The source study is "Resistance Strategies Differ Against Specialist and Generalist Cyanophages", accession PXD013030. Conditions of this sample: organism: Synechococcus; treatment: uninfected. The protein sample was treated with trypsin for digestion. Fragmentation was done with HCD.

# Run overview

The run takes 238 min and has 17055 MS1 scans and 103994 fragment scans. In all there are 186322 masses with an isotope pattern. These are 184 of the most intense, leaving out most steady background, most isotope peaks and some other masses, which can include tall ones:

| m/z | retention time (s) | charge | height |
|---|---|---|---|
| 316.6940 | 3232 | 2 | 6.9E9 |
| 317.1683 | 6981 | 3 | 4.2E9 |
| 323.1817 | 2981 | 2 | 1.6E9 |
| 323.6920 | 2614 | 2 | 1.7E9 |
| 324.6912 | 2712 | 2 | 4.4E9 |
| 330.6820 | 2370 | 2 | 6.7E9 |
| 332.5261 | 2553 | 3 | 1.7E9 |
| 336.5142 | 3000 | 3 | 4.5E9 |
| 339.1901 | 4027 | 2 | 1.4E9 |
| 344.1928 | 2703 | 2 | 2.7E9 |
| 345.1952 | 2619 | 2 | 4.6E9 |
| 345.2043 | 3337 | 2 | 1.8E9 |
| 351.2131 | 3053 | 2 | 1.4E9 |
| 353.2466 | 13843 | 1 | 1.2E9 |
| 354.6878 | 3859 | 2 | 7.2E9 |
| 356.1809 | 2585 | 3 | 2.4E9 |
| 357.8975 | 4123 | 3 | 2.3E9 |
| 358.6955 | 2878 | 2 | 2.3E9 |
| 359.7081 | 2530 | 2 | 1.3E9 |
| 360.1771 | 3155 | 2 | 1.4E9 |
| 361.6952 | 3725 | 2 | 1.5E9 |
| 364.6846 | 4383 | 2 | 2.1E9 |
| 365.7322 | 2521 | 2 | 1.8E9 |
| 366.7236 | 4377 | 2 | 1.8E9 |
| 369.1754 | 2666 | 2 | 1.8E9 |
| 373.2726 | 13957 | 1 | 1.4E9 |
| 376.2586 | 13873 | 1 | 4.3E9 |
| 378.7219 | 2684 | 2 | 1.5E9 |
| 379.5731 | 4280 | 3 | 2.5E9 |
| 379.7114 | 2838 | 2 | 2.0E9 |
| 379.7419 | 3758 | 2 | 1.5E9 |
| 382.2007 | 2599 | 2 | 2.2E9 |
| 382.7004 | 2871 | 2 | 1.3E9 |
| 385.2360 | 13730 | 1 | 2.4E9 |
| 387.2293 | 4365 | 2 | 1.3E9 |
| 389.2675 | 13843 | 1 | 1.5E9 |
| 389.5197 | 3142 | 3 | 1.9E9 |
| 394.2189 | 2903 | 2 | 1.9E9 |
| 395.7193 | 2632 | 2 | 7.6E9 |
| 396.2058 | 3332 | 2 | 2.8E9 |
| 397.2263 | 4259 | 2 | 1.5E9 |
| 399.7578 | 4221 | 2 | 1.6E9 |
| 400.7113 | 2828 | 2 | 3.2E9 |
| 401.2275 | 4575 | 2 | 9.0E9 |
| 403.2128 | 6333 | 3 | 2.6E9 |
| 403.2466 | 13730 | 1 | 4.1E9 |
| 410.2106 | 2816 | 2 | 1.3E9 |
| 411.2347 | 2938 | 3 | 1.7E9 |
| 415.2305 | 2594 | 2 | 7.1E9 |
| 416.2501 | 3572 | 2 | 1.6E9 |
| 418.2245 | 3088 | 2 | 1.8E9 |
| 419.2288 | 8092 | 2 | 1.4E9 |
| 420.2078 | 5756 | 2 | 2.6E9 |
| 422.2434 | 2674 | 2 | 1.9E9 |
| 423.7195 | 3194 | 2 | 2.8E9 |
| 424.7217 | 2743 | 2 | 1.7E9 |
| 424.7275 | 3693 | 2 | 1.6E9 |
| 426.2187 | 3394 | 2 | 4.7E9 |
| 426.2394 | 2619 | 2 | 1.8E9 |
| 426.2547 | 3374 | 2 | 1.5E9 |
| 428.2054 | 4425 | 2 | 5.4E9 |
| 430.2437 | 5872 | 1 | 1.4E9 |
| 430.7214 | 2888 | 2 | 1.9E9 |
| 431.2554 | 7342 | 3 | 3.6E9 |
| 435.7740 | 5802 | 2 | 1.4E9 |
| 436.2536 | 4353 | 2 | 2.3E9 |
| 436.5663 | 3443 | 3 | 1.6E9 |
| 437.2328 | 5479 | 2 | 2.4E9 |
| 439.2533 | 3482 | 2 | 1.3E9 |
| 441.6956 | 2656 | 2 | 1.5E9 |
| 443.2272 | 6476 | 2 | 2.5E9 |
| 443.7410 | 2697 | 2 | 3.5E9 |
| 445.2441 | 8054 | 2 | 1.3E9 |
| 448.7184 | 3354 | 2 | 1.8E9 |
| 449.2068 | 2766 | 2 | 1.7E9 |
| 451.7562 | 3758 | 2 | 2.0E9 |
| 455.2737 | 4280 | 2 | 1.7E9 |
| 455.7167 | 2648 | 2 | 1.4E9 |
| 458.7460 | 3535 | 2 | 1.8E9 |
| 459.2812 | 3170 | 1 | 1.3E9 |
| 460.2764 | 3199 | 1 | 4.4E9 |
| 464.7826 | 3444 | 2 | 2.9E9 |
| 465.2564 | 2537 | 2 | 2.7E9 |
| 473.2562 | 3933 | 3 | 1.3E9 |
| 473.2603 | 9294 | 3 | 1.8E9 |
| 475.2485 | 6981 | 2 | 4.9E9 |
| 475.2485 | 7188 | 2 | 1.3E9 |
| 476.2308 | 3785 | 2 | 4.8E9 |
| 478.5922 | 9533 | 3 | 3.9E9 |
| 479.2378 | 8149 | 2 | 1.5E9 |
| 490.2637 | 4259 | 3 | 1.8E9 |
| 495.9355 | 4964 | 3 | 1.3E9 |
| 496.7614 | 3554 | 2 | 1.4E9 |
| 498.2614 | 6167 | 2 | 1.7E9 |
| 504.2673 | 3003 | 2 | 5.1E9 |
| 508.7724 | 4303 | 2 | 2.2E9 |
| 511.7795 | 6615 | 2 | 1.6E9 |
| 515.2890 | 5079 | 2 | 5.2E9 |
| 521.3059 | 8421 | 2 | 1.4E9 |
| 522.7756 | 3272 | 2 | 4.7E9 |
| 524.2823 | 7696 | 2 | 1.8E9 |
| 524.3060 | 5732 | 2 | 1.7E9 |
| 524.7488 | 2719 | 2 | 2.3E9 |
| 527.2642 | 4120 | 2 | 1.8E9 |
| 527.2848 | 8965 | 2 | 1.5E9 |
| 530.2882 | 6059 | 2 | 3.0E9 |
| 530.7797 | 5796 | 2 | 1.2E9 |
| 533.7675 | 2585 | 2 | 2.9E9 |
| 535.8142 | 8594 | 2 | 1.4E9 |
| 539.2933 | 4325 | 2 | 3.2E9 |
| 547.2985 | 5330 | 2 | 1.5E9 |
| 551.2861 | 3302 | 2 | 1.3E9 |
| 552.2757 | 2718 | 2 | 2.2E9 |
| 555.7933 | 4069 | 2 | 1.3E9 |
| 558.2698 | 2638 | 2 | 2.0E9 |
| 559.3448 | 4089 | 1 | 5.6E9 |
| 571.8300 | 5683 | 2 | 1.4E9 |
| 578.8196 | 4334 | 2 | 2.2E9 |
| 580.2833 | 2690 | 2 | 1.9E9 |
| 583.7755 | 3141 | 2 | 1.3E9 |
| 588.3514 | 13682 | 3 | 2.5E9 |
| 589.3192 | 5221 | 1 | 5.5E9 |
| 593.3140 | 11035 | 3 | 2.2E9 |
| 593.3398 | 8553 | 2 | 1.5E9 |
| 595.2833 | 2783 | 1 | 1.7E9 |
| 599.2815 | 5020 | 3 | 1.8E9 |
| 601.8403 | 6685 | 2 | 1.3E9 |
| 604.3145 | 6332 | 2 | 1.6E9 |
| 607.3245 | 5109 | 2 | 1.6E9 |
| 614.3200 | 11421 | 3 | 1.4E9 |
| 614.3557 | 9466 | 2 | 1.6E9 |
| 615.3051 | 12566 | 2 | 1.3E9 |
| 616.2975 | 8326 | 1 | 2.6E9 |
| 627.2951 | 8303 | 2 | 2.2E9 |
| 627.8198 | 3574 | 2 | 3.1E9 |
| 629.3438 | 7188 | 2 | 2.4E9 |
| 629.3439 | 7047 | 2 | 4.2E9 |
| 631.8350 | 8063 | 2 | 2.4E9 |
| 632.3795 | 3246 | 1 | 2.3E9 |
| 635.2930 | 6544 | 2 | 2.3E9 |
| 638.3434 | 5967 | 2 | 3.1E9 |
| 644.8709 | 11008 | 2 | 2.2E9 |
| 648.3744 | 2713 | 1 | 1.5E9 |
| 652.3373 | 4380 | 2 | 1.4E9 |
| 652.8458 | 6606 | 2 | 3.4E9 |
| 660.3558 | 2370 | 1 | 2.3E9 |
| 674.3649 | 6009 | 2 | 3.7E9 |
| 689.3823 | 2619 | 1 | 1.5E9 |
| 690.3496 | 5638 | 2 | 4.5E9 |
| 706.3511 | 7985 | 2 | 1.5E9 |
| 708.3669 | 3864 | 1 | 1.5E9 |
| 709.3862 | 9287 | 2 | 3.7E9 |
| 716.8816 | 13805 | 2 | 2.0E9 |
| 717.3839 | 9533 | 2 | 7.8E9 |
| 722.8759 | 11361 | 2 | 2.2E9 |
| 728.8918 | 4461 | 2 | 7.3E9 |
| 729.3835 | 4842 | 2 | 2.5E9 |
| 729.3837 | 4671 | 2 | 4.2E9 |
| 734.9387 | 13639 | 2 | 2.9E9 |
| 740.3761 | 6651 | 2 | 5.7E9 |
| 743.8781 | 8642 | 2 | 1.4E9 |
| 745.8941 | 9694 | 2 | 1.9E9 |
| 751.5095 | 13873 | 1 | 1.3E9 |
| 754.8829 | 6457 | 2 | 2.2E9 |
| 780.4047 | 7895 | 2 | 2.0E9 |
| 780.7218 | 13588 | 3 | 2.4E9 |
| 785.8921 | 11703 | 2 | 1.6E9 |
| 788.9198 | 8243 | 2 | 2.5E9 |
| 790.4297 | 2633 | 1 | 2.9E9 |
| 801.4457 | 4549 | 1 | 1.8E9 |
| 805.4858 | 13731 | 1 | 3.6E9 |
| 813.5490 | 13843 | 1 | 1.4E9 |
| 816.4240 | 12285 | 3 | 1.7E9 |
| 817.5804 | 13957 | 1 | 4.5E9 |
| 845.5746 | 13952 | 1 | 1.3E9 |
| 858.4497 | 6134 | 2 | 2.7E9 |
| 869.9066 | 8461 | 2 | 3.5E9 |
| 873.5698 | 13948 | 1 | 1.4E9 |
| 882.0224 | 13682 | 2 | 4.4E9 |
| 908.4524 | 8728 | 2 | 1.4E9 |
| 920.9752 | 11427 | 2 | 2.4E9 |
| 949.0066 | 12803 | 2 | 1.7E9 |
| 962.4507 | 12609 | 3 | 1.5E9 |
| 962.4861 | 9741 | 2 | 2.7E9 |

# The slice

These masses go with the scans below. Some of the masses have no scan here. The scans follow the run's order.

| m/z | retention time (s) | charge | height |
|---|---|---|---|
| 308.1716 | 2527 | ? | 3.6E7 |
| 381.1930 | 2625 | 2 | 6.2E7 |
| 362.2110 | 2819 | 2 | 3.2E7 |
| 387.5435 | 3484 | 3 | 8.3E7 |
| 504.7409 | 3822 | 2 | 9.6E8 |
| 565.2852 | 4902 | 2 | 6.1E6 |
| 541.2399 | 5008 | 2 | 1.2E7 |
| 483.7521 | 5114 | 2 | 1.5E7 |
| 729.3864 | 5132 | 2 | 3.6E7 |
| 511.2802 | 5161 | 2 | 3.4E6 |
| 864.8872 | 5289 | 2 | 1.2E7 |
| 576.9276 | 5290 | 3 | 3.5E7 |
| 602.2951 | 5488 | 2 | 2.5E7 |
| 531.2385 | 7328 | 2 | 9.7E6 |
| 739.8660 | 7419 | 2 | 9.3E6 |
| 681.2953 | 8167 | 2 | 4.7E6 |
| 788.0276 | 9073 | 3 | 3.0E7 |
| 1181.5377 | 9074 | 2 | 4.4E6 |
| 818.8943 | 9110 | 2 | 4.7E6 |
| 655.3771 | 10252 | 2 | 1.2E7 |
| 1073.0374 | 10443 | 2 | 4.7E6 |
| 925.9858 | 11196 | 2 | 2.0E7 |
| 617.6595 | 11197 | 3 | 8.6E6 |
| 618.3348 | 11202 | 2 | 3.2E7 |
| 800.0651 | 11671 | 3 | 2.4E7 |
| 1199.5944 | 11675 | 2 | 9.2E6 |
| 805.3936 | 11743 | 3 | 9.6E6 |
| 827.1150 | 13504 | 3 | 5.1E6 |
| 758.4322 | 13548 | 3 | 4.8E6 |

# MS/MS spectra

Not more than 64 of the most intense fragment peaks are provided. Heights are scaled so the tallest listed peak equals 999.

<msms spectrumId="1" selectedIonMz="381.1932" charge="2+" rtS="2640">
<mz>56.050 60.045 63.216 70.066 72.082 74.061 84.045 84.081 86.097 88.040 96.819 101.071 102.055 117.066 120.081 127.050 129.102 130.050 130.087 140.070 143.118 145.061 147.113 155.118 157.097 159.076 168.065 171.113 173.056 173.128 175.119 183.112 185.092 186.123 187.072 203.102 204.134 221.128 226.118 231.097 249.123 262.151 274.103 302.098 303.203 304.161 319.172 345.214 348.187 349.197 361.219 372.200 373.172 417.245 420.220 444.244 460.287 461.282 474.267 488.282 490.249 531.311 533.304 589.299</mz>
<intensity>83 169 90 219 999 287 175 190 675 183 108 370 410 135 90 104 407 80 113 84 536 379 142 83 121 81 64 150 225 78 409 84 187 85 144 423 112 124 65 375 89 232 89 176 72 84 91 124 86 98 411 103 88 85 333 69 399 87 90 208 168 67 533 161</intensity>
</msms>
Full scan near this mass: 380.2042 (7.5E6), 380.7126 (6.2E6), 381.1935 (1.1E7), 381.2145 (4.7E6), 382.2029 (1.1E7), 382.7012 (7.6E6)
Assigned peaks: 175.119 y1 +R, 304.161 y2 +E, 417.245 y3 +I, 488.282 y4 +A, 145.061 b2 +SG, 274.103 b3 +E, 127.050 b2-H2O, 60.045 a1, 117.066 a2, 84.045 E-H2O immonium, 86.097 L/I immonium, 102.055 E immonium
Call: SGEAIER
Confidence in the match: leaning
Other possibilities: DGEVVSR, doubtful

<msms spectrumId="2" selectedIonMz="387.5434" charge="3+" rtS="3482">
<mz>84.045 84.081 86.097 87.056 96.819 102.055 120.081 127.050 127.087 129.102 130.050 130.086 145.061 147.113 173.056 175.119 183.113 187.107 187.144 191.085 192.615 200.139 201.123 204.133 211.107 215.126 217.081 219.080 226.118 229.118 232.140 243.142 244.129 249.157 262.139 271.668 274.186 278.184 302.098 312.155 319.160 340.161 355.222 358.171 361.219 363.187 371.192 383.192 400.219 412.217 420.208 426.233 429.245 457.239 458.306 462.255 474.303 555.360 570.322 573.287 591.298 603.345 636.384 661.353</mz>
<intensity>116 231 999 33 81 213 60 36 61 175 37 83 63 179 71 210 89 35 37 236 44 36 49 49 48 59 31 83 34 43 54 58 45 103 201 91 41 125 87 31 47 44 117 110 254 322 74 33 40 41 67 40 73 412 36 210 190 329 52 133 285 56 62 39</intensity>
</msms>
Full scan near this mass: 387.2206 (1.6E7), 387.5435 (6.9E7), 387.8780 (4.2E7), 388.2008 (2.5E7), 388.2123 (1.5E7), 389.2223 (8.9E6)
Assigned peaks: 147.113 y1 +K, 262.139 y2 +D, 363.187 y3 +T, 462.255 y4 +V, 591.298 y5 +E, 243.142 b2 +[Carbamidomethyl]-GK, 358.171 b3 +D, 457.239 b4 +V, 570.322 b5 +I, 129.102 y1-H2O, 130.086 y1-NH3, 244.129 y2-H2O, 573.287 y5-H2O, 226.118 b2-NH3, 340.161 b3-H2O, 87.056 a1, 429.245 a4, 183.113 internal VT-H2O, 201.123 internal VT, 211.107 internal EV-H2O, 217.081 internal TD, 229.118 internal EV, 84.045 E-H2O immonium, 84.081 K-NH3 immonium, 86.097 L/I immonium, 102.055 E immonium
Call: [Carbamidomethyl]-GKDVIEVTDK
Confidence in the match: leaning
Other possibilities: GK[Carbamidomethyl]DVIEVTDK, doubtful

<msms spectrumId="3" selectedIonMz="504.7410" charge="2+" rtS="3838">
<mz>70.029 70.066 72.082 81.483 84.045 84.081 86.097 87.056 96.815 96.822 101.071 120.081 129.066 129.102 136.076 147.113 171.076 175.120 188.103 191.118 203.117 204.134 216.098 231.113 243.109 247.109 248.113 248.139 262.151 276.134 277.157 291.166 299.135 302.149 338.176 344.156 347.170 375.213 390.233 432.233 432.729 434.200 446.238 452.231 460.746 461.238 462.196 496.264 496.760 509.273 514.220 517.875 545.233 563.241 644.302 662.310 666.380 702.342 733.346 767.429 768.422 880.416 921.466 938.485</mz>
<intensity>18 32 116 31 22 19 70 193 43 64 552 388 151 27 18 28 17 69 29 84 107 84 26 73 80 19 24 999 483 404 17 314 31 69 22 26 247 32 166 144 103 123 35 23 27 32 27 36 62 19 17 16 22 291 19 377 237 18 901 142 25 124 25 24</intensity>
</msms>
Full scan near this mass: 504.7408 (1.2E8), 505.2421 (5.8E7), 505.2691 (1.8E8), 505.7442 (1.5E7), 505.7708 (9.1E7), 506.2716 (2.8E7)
Assigned peaks: -
Call: unknown

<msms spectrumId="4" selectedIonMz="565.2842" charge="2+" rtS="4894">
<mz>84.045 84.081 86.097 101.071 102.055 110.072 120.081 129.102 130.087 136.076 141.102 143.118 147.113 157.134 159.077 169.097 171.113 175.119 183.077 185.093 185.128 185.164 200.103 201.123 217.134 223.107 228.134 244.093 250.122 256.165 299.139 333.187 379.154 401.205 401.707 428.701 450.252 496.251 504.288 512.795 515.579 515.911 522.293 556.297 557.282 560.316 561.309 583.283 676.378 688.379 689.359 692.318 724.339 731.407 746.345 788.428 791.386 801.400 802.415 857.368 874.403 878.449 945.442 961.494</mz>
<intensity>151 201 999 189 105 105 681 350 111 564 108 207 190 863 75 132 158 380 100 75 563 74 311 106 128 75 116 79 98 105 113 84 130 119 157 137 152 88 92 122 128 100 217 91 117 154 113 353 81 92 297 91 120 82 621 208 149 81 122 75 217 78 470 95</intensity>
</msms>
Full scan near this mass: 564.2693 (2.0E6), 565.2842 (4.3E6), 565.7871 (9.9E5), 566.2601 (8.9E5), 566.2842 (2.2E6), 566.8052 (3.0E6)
Assigned peaks: 175.119 y1 +R, 333.187 y3 +TG, 496.251 y4 +Y, 583.283 y5 +S, 746.345 y6 +Y, 874.403 y7 +Q, 945.442 y8 +A, 185.128 b2 +AI, 256.165 b3 +A, 428.701 y7-H2O++, 157.134 a2, 159.077 internal TG, 200.103 internal AQ, 84.045 Q-NH3 immonium, 86.097 L/I immonium, 101.071 Q immonium, 136.076 Y immonium
Call: AIAQYSYTGR
Confidence in the match: confident

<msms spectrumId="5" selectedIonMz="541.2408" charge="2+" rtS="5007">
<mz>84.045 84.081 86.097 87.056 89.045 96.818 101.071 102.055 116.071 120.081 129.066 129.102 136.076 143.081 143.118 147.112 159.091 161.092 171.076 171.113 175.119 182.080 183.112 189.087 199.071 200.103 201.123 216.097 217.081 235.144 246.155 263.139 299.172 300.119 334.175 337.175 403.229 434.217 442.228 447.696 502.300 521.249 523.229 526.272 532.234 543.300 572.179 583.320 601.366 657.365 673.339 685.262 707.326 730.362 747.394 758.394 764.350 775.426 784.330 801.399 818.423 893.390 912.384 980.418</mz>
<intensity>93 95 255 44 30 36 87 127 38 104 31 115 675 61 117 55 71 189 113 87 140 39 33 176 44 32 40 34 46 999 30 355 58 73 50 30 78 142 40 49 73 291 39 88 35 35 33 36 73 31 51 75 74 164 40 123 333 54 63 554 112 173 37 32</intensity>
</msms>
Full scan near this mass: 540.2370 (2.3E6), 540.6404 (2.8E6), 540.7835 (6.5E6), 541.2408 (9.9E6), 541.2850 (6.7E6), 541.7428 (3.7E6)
Assigned peaks: 175.119 y1 +R, 246.155 y2 +A, 434.217 y4 +GM, 521.249 y5 +S, 707.326 y6 +W, 764.350 y7 +G, 893.390 y8 +E, 980.418 y9 +S, 189.087 b2 +TS, 171.076 b2-H2O, 300.119 b3-H2O, 161.092 a2, 532.234 prec-H2O++, 84.045 E-H2O immonium, 102.055 E immonium, 159.091 W immonium
Call: TSEGWSGMAR
Confidence in the match: confident

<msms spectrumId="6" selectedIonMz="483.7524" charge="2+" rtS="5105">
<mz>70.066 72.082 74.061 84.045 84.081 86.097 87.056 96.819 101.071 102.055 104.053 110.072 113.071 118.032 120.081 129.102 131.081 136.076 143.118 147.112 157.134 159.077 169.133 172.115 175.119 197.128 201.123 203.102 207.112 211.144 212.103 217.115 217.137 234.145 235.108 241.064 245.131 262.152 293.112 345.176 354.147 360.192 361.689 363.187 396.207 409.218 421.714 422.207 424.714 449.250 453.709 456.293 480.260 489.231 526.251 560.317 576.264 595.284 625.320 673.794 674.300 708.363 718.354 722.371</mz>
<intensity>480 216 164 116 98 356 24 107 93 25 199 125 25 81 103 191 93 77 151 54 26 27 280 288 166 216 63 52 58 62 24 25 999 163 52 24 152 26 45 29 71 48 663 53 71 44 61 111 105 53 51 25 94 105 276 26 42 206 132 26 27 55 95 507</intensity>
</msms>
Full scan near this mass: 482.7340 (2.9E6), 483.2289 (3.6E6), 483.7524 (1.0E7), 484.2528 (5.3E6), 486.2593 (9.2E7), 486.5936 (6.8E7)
Assigned peaks: 147.112 y1 +K, 234.145 y2 +S, 363.187 y3 +E, 526.251 y4 +Y, 625.320 y5 +V, 722.371 y6 +P, 361.689 y6++, 245.131 b2 +ML, 129.102 y1-H2O, 217.115 y2-NH3, 345.176 y3-H2O, 217.137 a2, 169.133 internal PV-CO, 197.128 internal PV, 211.144 internal LP, 293.112 internal YE, 360.192 internal PVY, 489.231 internal PVYE, 576.264 internal PVYES, 70.066 P immonium, 72.082 V immonium, 84.045 E-H2O immonium, 84.081 K-NH3 immonium, 86.097 L/I immonium, 102.055 E immonium, 104.053 M immonium, 136.076 Y immonium
Call: MLPVYESK
Confidence in the match: confident

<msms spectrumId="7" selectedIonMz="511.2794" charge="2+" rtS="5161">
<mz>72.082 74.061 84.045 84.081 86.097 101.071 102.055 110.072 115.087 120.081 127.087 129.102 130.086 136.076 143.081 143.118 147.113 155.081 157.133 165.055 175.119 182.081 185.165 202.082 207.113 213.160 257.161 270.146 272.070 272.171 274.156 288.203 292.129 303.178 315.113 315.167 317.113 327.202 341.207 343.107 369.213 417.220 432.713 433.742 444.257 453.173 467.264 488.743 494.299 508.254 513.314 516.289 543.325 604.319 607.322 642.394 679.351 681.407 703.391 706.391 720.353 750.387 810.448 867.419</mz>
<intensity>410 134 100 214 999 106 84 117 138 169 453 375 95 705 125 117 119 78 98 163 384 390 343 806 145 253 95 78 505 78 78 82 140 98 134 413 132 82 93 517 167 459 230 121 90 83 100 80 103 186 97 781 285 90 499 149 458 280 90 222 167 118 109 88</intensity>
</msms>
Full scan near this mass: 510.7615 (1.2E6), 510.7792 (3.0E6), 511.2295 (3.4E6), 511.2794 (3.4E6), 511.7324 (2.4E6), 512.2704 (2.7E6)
Assigned peaks: 175.119 y1 +R, 508.254 y4 +SVM[Oxidation], 607.322 y5 +V, 706.391 y6 +V, 467.264 y8++ +NL, 202.082 b2 +SN, 315.167 b3 +L, 444.257 y4-CH4SO, 543.325 y5-CH4SO, 642.394 y6-CH4SO, 327.202 internal NLV, 72.082 V immonium, 86.097 L/I immonium
Call: SNLVVSVM[Oxidation]R at M+1
Confidence in the match: confident

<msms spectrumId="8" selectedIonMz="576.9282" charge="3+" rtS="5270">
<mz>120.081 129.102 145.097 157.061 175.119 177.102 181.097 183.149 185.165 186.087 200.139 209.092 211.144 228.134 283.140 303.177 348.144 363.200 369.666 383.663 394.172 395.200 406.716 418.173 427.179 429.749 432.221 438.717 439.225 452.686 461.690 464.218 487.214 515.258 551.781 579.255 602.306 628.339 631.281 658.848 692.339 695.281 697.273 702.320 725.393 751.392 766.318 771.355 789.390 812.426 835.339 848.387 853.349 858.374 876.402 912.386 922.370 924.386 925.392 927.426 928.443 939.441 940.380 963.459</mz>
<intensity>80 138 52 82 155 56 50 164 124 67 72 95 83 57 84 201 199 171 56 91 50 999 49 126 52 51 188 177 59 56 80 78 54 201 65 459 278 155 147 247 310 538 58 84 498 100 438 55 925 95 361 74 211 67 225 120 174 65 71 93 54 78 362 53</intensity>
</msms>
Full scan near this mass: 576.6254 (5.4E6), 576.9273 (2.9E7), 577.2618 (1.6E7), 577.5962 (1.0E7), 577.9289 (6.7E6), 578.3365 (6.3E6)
Assigned peaks: 175.119 y1 +R, 303.177 y2 +Q, 432.221 y3 +E, 579.255 y4 +M[Oxidation], 692.339 y5 +L, 789.390 y6 +P, 395.200 y6++, 438.717 y7++ +S, 963.459 y8 +S, 695.281 b5, 348.144 b5++, 766.318 b6 +A, 383.663 b6++, 853.349 b7 +S, 427.179 b7++, 940.380 b8 +S, 515.258 y4-CH4SO, 628.339 y5-CH4SO, 725.393 y6-CH4SO, 363.200 y6-CH4SO++, 812.426 y7-CH4SO, 406.716 y7-CH4SO++, 631.281 b5-CH4SO, 702.320 b6-CH4SO, 835.339 b7-H2O, 418.173 b7-H2O++, 922.370 b8-H2O, 461.690 b8-H2O++, 912.386 a8, 183.149 internal PL-CO, 211.144 internal PL, 120.081 F immonium
Call: M[Oxidation]RFEDASSPLM[Oxidation]EQR
Confidence in the match: confident

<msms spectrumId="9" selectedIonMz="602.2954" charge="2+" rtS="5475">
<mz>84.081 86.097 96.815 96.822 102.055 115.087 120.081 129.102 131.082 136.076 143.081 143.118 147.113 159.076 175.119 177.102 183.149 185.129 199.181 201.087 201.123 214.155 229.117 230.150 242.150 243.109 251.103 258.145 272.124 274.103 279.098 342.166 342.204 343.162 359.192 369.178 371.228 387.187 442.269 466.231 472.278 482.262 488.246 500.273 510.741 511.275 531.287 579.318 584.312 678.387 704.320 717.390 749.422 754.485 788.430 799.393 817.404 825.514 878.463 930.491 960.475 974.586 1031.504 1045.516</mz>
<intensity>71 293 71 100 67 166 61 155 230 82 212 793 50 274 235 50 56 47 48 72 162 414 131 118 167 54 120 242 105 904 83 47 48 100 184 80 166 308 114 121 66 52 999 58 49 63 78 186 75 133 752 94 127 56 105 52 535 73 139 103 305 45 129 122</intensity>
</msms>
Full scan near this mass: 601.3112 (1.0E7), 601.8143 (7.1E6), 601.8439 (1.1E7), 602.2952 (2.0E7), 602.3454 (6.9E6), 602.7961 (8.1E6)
Assigned peaks: 175.119 y1 +R, 488.246 y4 +PSE, 704.320 y6 +TD, 817.404 y7 +L, 930.491 y8 +L, 1045.516 y9 +D, 159.076 b2 +SA, 274.103 b3 +D, 387.187 b4 +L, 500.273 b5 +L, 799.393 y7-H2O, 369.178 b4-H2O, 482.262 b5-H2O, 131.082 a2, 359.192 a4, 472.278 a5, 201.123 internal DL-CO, 229.117 internal DL, 342.204 internal DLL, 86.097 L/I immonium, 102.055 E immonium
Call: SADLLTDPSER
Confidence in the match: confident

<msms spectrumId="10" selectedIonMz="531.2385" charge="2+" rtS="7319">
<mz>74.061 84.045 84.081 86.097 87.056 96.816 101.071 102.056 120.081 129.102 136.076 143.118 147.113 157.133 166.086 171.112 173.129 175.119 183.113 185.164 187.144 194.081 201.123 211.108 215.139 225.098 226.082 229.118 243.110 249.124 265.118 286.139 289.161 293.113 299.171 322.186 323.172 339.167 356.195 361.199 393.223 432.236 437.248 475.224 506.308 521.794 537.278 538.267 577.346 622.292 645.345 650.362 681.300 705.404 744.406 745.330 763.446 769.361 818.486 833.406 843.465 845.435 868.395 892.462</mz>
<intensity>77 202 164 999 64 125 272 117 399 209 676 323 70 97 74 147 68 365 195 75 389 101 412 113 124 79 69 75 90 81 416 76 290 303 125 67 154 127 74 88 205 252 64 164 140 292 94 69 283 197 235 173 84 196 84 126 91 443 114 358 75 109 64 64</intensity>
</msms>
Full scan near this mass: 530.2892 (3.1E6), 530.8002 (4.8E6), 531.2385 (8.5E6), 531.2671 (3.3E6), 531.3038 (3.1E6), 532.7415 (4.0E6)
Assigned peaks: 175.119 y1 +R, 289.161 y2 +N, 475.224 y4 +AD, 622.292 y5 +F, 769.361 y6 +F, 293.113 b2 +YE, 265.118 a2, 84.045 E-H2O immonium, 87.056 N immonium, 102.056 E immonium, 120.081 F immonium, 136.076 Y immonium
Call: YEFFADNR
Confidence in the match: confident
Probable co-eluting peptide: QNLQAIAFR (2+), giving 243.110 b2, 322.186 y2, 356.195 b3, 393.223 y3, 506.308 y4, 577.346 y5, 705.404 y6, 818.486 y7

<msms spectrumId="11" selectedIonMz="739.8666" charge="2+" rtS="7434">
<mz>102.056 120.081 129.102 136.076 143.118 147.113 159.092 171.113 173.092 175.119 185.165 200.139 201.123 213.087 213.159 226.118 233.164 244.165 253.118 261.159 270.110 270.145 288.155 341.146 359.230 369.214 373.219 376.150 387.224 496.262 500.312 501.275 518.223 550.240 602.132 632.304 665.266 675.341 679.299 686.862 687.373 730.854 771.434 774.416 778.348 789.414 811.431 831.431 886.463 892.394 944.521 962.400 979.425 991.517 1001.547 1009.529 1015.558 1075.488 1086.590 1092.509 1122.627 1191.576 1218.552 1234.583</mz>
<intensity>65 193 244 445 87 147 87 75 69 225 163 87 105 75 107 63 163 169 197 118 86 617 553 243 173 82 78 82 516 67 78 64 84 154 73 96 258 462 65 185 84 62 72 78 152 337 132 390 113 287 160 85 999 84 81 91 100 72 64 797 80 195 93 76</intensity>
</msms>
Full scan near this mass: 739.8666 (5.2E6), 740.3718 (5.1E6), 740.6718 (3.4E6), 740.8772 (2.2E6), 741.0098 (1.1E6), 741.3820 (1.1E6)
Assigned peaks: 175.119 y1 +R, 550.240 y4 +NTC[Carbamidomethyl], 665.266 y5 +D, 778.348 y6 +L, 892.394 y7 +N, 979.425 y8 +S, 1092.509 y9 +I, 1191.576 y10 +V, 288.155 b3 +SSL, 387.224 b4 +V, 500.312 b5 +I, 962.400 y8-NH3, 1075.488 y9-NH3, 270.145 b3-H2O, 369.214 b4-H2O, 359.230 a4, 185.165 internal LV-CO, 201.123 internal SL, 213.159 internal LV
Call: SSLVISNLDNTC[Carbamidomethyl]R
Confidence in the match: confident

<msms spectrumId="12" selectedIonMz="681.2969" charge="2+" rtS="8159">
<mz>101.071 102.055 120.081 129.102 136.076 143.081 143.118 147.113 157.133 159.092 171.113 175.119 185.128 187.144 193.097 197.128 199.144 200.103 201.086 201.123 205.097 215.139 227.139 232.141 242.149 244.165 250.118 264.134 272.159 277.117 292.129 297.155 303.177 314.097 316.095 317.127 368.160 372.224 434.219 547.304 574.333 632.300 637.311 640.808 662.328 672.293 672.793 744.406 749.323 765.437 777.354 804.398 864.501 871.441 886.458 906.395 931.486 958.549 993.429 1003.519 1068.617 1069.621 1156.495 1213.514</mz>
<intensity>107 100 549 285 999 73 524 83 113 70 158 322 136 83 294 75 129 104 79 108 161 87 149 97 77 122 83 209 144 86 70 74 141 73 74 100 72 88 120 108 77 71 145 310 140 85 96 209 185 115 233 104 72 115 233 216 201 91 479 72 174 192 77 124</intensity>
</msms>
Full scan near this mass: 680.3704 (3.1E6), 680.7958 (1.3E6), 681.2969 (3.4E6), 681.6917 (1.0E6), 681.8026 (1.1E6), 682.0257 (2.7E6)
Assigned peaks: 175.119 y1 +R, 232.141 y2 +G, 303.177 y3 +A, 434.219 y4 +M, 547.304 y5 +L, 662.328 y6 +D, 777.354 y7 +D, 906.395 y8 +E, 993.429 y9 +S, 1156.495 y10 +Y, 1213.514 y11 +G, 205.097 b2 +FG, 368.160 b3 +Y, 102.055 E immonium, 120.081 F immonium, 136.076 Y immonium
Call: FGYSEDDLMAGR at M+1
Confidence in the match: confident

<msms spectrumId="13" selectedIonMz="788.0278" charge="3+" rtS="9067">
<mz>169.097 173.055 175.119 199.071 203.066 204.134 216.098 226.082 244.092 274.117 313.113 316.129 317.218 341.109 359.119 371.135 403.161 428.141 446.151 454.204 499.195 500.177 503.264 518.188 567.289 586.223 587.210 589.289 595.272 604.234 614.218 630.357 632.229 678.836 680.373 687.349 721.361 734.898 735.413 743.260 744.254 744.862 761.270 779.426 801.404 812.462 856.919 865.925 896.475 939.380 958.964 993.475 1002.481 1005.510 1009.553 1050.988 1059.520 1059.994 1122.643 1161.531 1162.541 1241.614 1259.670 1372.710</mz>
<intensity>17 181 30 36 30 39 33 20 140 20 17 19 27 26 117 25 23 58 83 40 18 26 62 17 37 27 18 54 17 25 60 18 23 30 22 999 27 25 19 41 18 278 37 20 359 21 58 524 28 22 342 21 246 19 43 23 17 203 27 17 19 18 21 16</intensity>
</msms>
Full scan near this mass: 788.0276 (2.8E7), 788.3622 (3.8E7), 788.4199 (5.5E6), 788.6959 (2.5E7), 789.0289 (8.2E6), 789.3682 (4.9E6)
Assigned peaks: 175.119 y1 +R, 721.361 y6, 503.264 y8++ +RQ, 589.289 y10++ +GD, 687.349 y12++ +PV, 744.862 y13++ +D, 801.404 y14++ +I, 865.925 y15++ +E, 958.964 y16++ +W, 1002.481 y17++ +S, 1059.994 y18++ +D, 173.055 b2 +DG, 244.092 b3 +A, 359.119 b4 +D, 446.151 b5 +S, 632.229 b6 +W, 761.270 b7 +E, 678.836 y12-NH3++, 856.919 y15-H2O++, 993.475 y17-H2O++, 1050.988 y18-H2O++, 226.082 b3-H2O, 341.109 b4-H2O, 428.141 b5-H2O, 614.218 b6-H2O, 743.260 b7-H2O, 216.098 a3, 604.234 a6, 203.066 internal DS, 274.117 internal SW, 316.129 internal WE, 403.161 internal SWE, 518.188 internal DSWE
Call: DGADSWEIDPVGDRQPSNFTR
Confidence in the match: confident

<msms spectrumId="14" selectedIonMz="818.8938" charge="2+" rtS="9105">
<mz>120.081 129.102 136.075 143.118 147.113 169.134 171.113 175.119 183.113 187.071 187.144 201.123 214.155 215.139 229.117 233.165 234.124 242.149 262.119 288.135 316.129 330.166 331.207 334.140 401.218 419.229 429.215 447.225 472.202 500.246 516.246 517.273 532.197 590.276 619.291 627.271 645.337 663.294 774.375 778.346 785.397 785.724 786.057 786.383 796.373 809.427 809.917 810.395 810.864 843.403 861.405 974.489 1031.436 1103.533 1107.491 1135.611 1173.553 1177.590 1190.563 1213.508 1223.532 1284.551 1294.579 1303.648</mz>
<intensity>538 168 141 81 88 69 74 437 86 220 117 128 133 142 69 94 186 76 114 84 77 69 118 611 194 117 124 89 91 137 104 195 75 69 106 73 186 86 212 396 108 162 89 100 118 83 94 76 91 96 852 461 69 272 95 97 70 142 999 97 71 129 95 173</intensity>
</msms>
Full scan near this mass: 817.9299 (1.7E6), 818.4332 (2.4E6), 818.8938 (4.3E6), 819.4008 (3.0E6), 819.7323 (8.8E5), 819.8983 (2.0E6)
Assigned peaks: 175.119 y1 +R, 331.207 y3 +GV, 517.273 y5 +GE, 645.337 y6 +Q, 774.375 y7 +E, 861.405 y8 +S, 974.489 y9 +I, 1103.533 y10 +E, 1190.563 y11 +S, 1303.648 y12 +I, 187.071 b2 +EG, 334.140 b3 +F, 447.225 b4 +I, 663.294 b6 +SE, 500.246 y5-NH3, 843.403 y8-H2O, 316.129 b3-H2O, 429.215 b4-H2O, 516.246 b5-H2O, 419.229 a4, 183.113 internal IS-H2O, 201.123 internal IS, 330.166 internal ISE, 120.081 F immonium
Call: EGFISEISEQGEGVR
Confidence in the match: confident

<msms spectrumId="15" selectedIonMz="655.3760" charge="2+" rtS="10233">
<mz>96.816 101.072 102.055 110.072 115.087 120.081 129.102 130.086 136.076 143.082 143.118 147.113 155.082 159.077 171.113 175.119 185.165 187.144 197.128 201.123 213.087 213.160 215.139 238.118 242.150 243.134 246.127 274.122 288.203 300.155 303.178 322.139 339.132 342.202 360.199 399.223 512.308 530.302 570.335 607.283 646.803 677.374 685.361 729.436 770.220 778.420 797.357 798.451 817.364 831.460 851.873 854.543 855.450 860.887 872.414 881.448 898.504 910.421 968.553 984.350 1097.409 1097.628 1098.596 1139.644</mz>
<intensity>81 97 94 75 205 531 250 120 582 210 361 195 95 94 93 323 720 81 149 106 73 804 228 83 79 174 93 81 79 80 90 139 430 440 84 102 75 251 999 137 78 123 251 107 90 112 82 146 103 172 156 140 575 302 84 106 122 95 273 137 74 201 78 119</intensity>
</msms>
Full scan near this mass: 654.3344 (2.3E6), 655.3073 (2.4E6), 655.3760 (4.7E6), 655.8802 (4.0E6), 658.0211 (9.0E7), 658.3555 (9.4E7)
Assigned peaks: 175.119 y1 +R, 288.203 y2 +L, 570.335 y5 +PAN, 685.361 y6 +D, 798.451 y7 +L, 968.553 y9 +LG, 213.160 b2 +VL, 342.202 b3 +E, 512.308 b5 +LG, 185.165 a2, 300.155 internal ELG, 399.223 internal LGLD, 102.055 E immonium
Call: VLELGLDPANLR
Confidence in the match: confident

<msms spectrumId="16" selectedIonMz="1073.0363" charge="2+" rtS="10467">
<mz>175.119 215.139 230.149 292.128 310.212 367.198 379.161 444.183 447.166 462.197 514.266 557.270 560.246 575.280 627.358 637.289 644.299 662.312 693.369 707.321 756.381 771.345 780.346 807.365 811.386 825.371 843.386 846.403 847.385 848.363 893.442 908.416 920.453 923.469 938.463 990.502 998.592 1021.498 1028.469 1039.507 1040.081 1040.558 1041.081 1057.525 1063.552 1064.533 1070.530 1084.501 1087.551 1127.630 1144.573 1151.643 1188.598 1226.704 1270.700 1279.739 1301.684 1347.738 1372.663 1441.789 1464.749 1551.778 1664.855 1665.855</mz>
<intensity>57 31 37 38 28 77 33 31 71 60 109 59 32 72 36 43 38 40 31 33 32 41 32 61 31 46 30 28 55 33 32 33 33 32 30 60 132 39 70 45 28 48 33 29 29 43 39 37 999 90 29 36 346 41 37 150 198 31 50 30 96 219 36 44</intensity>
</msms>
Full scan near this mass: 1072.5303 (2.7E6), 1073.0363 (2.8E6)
Assigned peaks: 175.119 y1 +R, 693.369 y6, 893.442 y8 +AE, 990.502 y9 +P, 1087.551 y10 +P, 1188.598 y11 +T, 1301.684 y12 +L, 1464.749 y13 +Y, 1551.778 y14 +S, 1664.855 y15 +I, 292.128 b3 +GYA, 379.161 b4 +S, 843.386 b8, 1057.525 b10 +LT, 1070.530 y10-NH3, 462.197 b5-H2O, 575.280 b6-H2O, 662.312 b7-H2O, 825.371 b8-H2O, 938.463 b9-H2O, 1039.507 b10-H2O, 215.139 internal TI, 367.198 internal TPPA, 1665.855 y15 M+1
Call: GYASTISYLTPPAENAGLYR at M+1
Confidence in the match: confident

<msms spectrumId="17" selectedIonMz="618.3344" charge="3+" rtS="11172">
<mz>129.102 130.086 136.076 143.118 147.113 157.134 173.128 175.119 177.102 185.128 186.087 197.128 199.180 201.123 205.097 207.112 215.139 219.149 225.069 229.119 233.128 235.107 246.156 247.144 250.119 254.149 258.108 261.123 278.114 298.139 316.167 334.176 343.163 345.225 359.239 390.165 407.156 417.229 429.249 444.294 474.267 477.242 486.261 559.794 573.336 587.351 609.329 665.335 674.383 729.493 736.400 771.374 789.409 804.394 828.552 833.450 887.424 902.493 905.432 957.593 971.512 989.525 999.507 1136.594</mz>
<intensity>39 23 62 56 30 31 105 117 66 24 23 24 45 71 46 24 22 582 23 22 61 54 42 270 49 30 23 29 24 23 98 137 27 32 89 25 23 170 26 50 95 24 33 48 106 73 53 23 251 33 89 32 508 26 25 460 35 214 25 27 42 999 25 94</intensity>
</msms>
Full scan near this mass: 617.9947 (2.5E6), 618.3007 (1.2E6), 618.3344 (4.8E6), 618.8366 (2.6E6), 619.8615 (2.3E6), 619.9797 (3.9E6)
Assigned peaks: 175.119 y1 +R, 246.156 y2 +A, 345.225 y3 +V, 444.294 y4 +V, 573.336 y5 +E, 736.400 y6 +Y, 833.450 y7 +P, 417.229 y7++, 205.097 b2 +GF, 804.394 b8, 905.432 b9 +T, 887.424 b9-H2O, 177.102 a2, 390.165 internal PYE, 136.076 Y immonium
Call: GFEQATGITIPYEVVAR at M+2
Confidence in the match: fairly confident

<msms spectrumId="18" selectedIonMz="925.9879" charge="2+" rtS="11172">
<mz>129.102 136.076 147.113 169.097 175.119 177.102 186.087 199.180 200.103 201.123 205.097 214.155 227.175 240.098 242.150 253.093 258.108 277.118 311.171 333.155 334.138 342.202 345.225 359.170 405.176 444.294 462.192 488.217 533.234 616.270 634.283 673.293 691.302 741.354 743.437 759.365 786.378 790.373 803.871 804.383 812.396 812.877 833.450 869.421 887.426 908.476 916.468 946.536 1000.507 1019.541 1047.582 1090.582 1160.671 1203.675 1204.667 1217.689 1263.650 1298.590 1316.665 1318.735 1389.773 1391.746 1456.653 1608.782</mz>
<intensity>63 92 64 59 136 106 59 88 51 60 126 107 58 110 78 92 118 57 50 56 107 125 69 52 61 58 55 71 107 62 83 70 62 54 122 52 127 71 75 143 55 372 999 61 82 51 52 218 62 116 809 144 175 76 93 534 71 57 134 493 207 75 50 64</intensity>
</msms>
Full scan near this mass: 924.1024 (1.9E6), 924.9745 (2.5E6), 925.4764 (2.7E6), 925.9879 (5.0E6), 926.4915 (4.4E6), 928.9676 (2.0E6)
Assigned peaks: 175.119 y1 +R, 345.225 y3 +VA, 444.294 y4 +V, 833.450 y7 +PYE, 946.536 y8 +I, 1047.582 y9 +T, 1160.671 y10 +I, 1217.689 y11 +G, 1318.735 y12 +T, 1389.773 y13 +A, 205.097 b2 +GF, 334.138 b3 +E, 533.234 b5 +QA, 634.283 b6 +T, 691.302 b7 +G, 804.383 b8 +I, 616.270 b6-H2O, 673.293 b7-H2O, 786.378 b8-H2O, 887.426 b9-H2O, 1000.507 b10-H2O, 177.102 a2, 200.103 internal QA, 240.098 internal EQ-H2O, 258.108 internal EQ, 277.118 internal FE, 405.176 internal FEQ, 136.076 Y immonium
Call: GFEQATGITIPYEVVAR
Confidence in the match: confident

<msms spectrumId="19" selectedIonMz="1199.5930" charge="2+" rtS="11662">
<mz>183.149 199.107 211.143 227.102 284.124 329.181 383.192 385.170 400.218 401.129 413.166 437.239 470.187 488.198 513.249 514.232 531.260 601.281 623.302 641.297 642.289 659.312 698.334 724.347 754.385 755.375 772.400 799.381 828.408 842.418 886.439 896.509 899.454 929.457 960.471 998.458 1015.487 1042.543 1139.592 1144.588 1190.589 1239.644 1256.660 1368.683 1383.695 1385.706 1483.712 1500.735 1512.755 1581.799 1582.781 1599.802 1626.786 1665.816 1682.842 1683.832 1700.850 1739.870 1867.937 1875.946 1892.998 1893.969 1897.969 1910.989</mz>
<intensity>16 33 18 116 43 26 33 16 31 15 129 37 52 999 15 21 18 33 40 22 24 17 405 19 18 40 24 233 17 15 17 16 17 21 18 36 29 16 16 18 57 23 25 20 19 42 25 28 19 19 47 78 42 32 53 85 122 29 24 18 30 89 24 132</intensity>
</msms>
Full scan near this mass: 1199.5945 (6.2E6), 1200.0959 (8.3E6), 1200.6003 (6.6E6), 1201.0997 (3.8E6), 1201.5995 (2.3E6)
Assigned peaks: 488.198 y5, 601.281 y6 +L, 698.334 y7 +P, 799.381 y8 +T, 1383.695 y13, 1626.786 y15 +NE, 1739.870 y16 +L, 1867.937 y17 +Q, 329.181 b3 +QSL, 400.218 b4 +A, 531.260 b5 +M, 659.312 b6 +Q, 772.400 b7 +L, 886.439 b8 +N, 1015.487 b9 +E, 1256.660 b11 +KL, 1385.706 b12 +E, 1500.735 b13 +D, 1599.802 b14 +V, 1700.850 b15 +T, 899.454 b16++ +P, 1910.989 b17 +L, 470.187 y5-H2O, 383.192 b4-NH3, 513.249 b5-H2O, 514.232 b5-NH3, 642.289 b6-NH3, 754.385 b7-H2O, 755.375 b7-NH3, 998.458 b9-NH3, 1239.644 b11-NH3, 1368.683 b12-NH3, 1483.712 b13-NH3, 1581.799 b14-H2O, 1582.781 b14-NH3, 1682.842 b15-H2O, 1683.832 b15-NH3, 842.418 b15-NH3++, 1893.969 b17-NH3, 1190.589 prec-H2O++, 183.149 internal PL-CO, 199.107 internal TP, 211.143 internal PL, 227.102 internal PE, 284.124 internal PEG, 413.166 internal PEGE, 437.239 internal PLPE, 623.302 internal PLPEGE
Call: QSLAMQLNEKLEDVTPLPEGEG
Confidence in the match: confident

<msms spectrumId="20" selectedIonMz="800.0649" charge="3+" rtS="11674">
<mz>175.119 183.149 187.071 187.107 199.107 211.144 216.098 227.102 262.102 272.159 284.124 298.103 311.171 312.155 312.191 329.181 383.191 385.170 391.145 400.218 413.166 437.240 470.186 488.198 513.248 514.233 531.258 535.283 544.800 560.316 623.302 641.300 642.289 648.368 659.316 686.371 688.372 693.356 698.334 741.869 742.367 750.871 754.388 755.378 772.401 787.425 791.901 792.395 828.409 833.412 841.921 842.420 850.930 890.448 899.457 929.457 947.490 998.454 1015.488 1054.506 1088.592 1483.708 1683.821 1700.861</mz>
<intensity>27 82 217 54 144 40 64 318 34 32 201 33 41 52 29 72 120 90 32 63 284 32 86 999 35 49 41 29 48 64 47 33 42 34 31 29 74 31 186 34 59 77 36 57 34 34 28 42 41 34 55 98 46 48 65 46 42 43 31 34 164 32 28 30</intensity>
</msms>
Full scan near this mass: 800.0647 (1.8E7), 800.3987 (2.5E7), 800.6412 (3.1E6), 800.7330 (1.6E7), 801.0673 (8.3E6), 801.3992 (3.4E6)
Same neutral mass as scan 19, at another charge and at about the same time. The peaks in common include that scan's b5, b6, b7, b9, b15, b16++, y5 and y7.
Assigned peaks: 262.102 y3 +GEG, 391.145 y4 +E, 488.198 y5 +P, 698.334 y7 +PL, 216.098 b2 +QS, 329.181 b3 +L, 400.218 b4 +A, 531.258 b5 +M, 659.316 b6 +Q, 772.401 b7 +L, 1015.488 b9 +NE, 693.356 b12++ +KLE, 750.871 b13++ +D, 1700.861 b15 +VT, 850.930 b15++, 899.457 b16++ +P, 187.071 y2-H2O, 470.186 y5-H2O, 311.171 b3-H2O, 312.155 b3-NH3, 383.191 b4-NH3, 513.248 b5-H2O, 514.233 b5-NH3, 641.300 b6-H2O, 642.289 b6-NH3, 754.388 b7-H2O, 755.378 b7-NH3, 998.454 b9-NH3, 1483.708 b13-NH3, 741.869 b13-H2O++, 1683.821 b15-NH3, 841.921 b15-H2O++, 842.420 b15-NH3++, 890.448 b16-H2O++, 947.490 b17-NH3++, 183.149 internal PL-CO, 199.107 internal TP, 211.144 internal PL, 227.102 internal PE, 272.159 internal SLA, 284.124 internal PEG, 312.191 internal TPL, 413.166 internal PEGE, 437.240 internal PLPE, 623.302 internal PLPEGE, 742.367 b13-H2O++ M+1
Call: QSLAMQLNEKLEDVTPLPEGEG
Confidence in the match: confident

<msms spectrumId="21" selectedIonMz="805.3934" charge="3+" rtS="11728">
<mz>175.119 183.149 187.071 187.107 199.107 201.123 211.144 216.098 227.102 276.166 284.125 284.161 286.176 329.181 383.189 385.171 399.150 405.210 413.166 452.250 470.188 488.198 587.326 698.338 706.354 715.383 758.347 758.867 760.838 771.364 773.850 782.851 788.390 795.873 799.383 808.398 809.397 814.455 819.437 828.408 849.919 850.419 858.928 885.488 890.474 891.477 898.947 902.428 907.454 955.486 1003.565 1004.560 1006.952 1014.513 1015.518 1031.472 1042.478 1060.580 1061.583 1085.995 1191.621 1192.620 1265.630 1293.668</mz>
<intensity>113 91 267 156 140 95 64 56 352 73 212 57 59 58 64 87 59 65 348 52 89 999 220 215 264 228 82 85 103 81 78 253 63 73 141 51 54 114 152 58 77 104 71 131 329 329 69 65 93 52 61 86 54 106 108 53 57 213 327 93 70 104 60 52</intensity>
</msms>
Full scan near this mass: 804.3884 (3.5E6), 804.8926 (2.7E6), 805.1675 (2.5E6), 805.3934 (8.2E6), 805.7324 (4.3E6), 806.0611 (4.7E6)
Relative to scan 20, the neutral mass is about 15.99 Da heavier. The peaks in common include scan 20's b2, b3, y5 and y7. Moved by the same mass, divided by the ion's charge: scan 20's b7 to 788.390, b9 to 1031.472, b13++ to 758.867, b15++ to 858.928, b16++ to 907.454.
Assigned peaks: 488.198 y5, 698.338 y7 +PL, 799.383 y8 +T, 216.098 b2 +QS, 329.181 b3 +L, 788.390 b7, 902.428 b8 +N, 1031.472 b9 +E, 758.867 b13++, 808.398 b14++ +V, 858.928 b15++ +T, 907.454 b16++ +P, 187.071 y2-H2O, 470.188 y5-H2O, 383.189 b4-NH3, 771.364 b7-NH3, 849.919 b15-H2O++, 850.419 b15-NH3++, 898.947 b16-NH3++, 955.486 b17-NH3++, 284.125 internal PEG, 413.166 internal PEGE
Call: QSLAM[Oxidation]QLNEKLEDVTPLPEGEG
Confidence in the match: fairly confident

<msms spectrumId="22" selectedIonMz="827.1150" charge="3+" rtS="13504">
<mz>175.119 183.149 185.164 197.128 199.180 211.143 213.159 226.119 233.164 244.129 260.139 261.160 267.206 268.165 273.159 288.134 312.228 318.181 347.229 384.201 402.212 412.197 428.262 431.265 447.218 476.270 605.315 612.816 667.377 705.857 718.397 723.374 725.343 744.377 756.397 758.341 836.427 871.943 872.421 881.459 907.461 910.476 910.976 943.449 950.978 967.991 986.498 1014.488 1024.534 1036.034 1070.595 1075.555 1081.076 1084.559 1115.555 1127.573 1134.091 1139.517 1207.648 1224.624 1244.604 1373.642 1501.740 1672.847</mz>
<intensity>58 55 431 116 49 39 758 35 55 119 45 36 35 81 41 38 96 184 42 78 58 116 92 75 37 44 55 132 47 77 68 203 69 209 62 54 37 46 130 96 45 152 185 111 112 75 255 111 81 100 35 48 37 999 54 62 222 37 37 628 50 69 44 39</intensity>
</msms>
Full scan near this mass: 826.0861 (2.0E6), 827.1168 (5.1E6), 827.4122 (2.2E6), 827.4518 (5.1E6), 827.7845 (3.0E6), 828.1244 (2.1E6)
Assigned peaks: 347.229 y3 +SLK, 476.270 y4 +E, 605.315 y5 +E, 718.397 y6 +L, 881.459 y7 +Y, 1115.555 y9 +YA, 1244.604 y10 +E, 1373.642 y11 +E, 1501.740 y12 +K, 836.427 y14++ +GL, 871.943 y15++ +A, 907.461 y16++ +A, 950.978 y17++ +S, 986.498 y18++ +A, 1036.034 y19++ +V, 1084.559 y20++ +P, 723.374 y20+++, 1134.091 y21++ +V, 756.397 y21+++, 213.159 b2 +LV, 312.228 b3 +V, 1075.555 y20-H2O++, 185.164 a2, 197.128 internal VP, 268.165 internal PVA
Call: LVVPVASAAGLKEEYAYLEESLK
Confidence in the match: confident

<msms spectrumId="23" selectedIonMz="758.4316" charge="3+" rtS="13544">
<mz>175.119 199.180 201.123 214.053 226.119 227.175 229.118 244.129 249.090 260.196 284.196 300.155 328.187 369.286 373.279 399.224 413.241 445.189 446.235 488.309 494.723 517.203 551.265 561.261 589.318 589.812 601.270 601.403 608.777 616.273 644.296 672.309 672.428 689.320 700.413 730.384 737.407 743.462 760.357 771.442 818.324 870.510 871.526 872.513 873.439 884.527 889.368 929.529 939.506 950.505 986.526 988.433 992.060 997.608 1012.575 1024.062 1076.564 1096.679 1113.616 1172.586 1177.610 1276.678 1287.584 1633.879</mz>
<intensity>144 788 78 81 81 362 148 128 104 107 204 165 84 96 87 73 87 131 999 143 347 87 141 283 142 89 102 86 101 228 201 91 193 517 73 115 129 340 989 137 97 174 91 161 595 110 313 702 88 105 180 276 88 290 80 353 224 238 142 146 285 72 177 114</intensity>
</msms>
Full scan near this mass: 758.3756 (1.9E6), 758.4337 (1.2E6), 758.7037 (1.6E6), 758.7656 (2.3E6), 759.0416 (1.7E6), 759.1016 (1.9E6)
Assigned peaks: 260.196 y2 +LK, 373.279 y3 +L, 488.309 y4 +D, 672.428 y6 +AI, 743.462 y7 +A, 872.513 y8 +E, 929.529 y9 +G, 1076.564 y10 +M[Oxidation], 1177.610 y11 +T, 589.318 y11++, 1276.678 y12 +V, 1633.879 y15 +PFL, 1024.062 y19++, 227.175 b2 +LL, 284.196 b3 +G, 884.527 b8, 997.608 b9 +L, 1096.679 b10 +V, 1113.616 y11-CH4SO, 992.060 y19-CH4SO++, 199.180 a2, 300.155 internal AID, 399.224 internal LGID, 413.241 internal AIDL
Call: LLGIDKPFLVTM[Oxidation]GEAAIDLLK
Confidence in the match: confident
Probable co-eluting peptide: IC[Carbamidomethyl]DQVSDAVLDALLAQDPSSR (3+), giving 175.119 y1, 446.235 y4, 517.203 b4, 561.261 y5, 616.273 b5, 689.320 y6, 760.357 y7, 873.439 y8, 889.368 b8, 986.526 y9, 988.433 b9, 1172.586 y11, 1287.584 b12

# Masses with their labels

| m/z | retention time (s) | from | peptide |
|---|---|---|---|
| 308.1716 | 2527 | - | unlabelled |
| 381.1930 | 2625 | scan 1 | SGEAIER (uncertain) |
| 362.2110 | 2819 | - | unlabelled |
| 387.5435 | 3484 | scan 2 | [Carbamidomethyl]-GKDVIEVTDK (uncertain) |
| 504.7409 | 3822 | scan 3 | unlabelled |
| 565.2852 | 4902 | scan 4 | AIAQYSYTGR |
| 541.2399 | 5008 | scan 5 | TSEGWSGMAR |
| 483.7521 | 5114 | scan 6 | MLPVYESK |
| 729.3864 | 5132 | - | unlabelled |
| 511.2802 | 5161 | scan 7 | SNLVVSVM[Oxidation]R at M+1 |
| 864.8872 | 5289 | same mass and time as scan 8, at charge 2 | M[Oxidation]RFEDASSPLM[Oxidation]EQR |
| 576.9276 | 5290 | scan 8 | M[Oxidation]RFEDASSPLM[Oxidation]EQR |
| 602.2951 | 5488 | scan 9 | SADLLTDPSER |
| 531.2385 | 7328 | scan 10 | YEFFADNR |
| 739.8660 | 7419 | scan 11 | SSLVISNLDNTC[Carbamidomethyl]R |
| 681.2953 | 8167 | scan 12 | FGYSEDDLMAGR at M+1 |
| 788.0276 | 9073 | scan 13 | DGADSWEIDPVGDRQPSNFTR |
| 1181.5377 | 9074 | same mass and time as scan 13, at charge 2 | DGADSWEIDPVGDRQPSNFTR |
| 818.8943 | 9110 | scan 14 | EGFISEISEQGEGVR |
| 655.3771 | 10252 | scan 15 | VLELGLDPANLR |
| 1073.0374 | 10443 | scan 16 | GYASTISYLTPPAENAGLYR at M+1 |
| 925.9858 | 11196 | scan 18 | GFEQATGITIPYEVVAR |
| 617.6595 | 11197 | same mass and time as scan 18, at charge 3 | GFEQATGITIPYEVVAR |
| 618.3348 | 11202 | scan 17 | GFEQATGITIPYEVVAR at M+2 |
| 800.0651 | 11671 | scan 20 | QSLAMQLNEKLEDVTPLPEGEG |
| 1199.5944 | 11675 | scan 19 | QSLAMQLNEKLEDVTPLPEGEG |
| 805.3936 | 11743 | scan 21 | QSLAM[Oxidation]QLNEKLEDVTPLPEGEG |
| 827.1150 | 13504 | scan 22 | LVVPVASAAGLKEEYAYLEESLK |
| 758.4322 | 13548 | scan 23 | LLGIDKPFLVTM[Oxidation]GEAAIDLLK |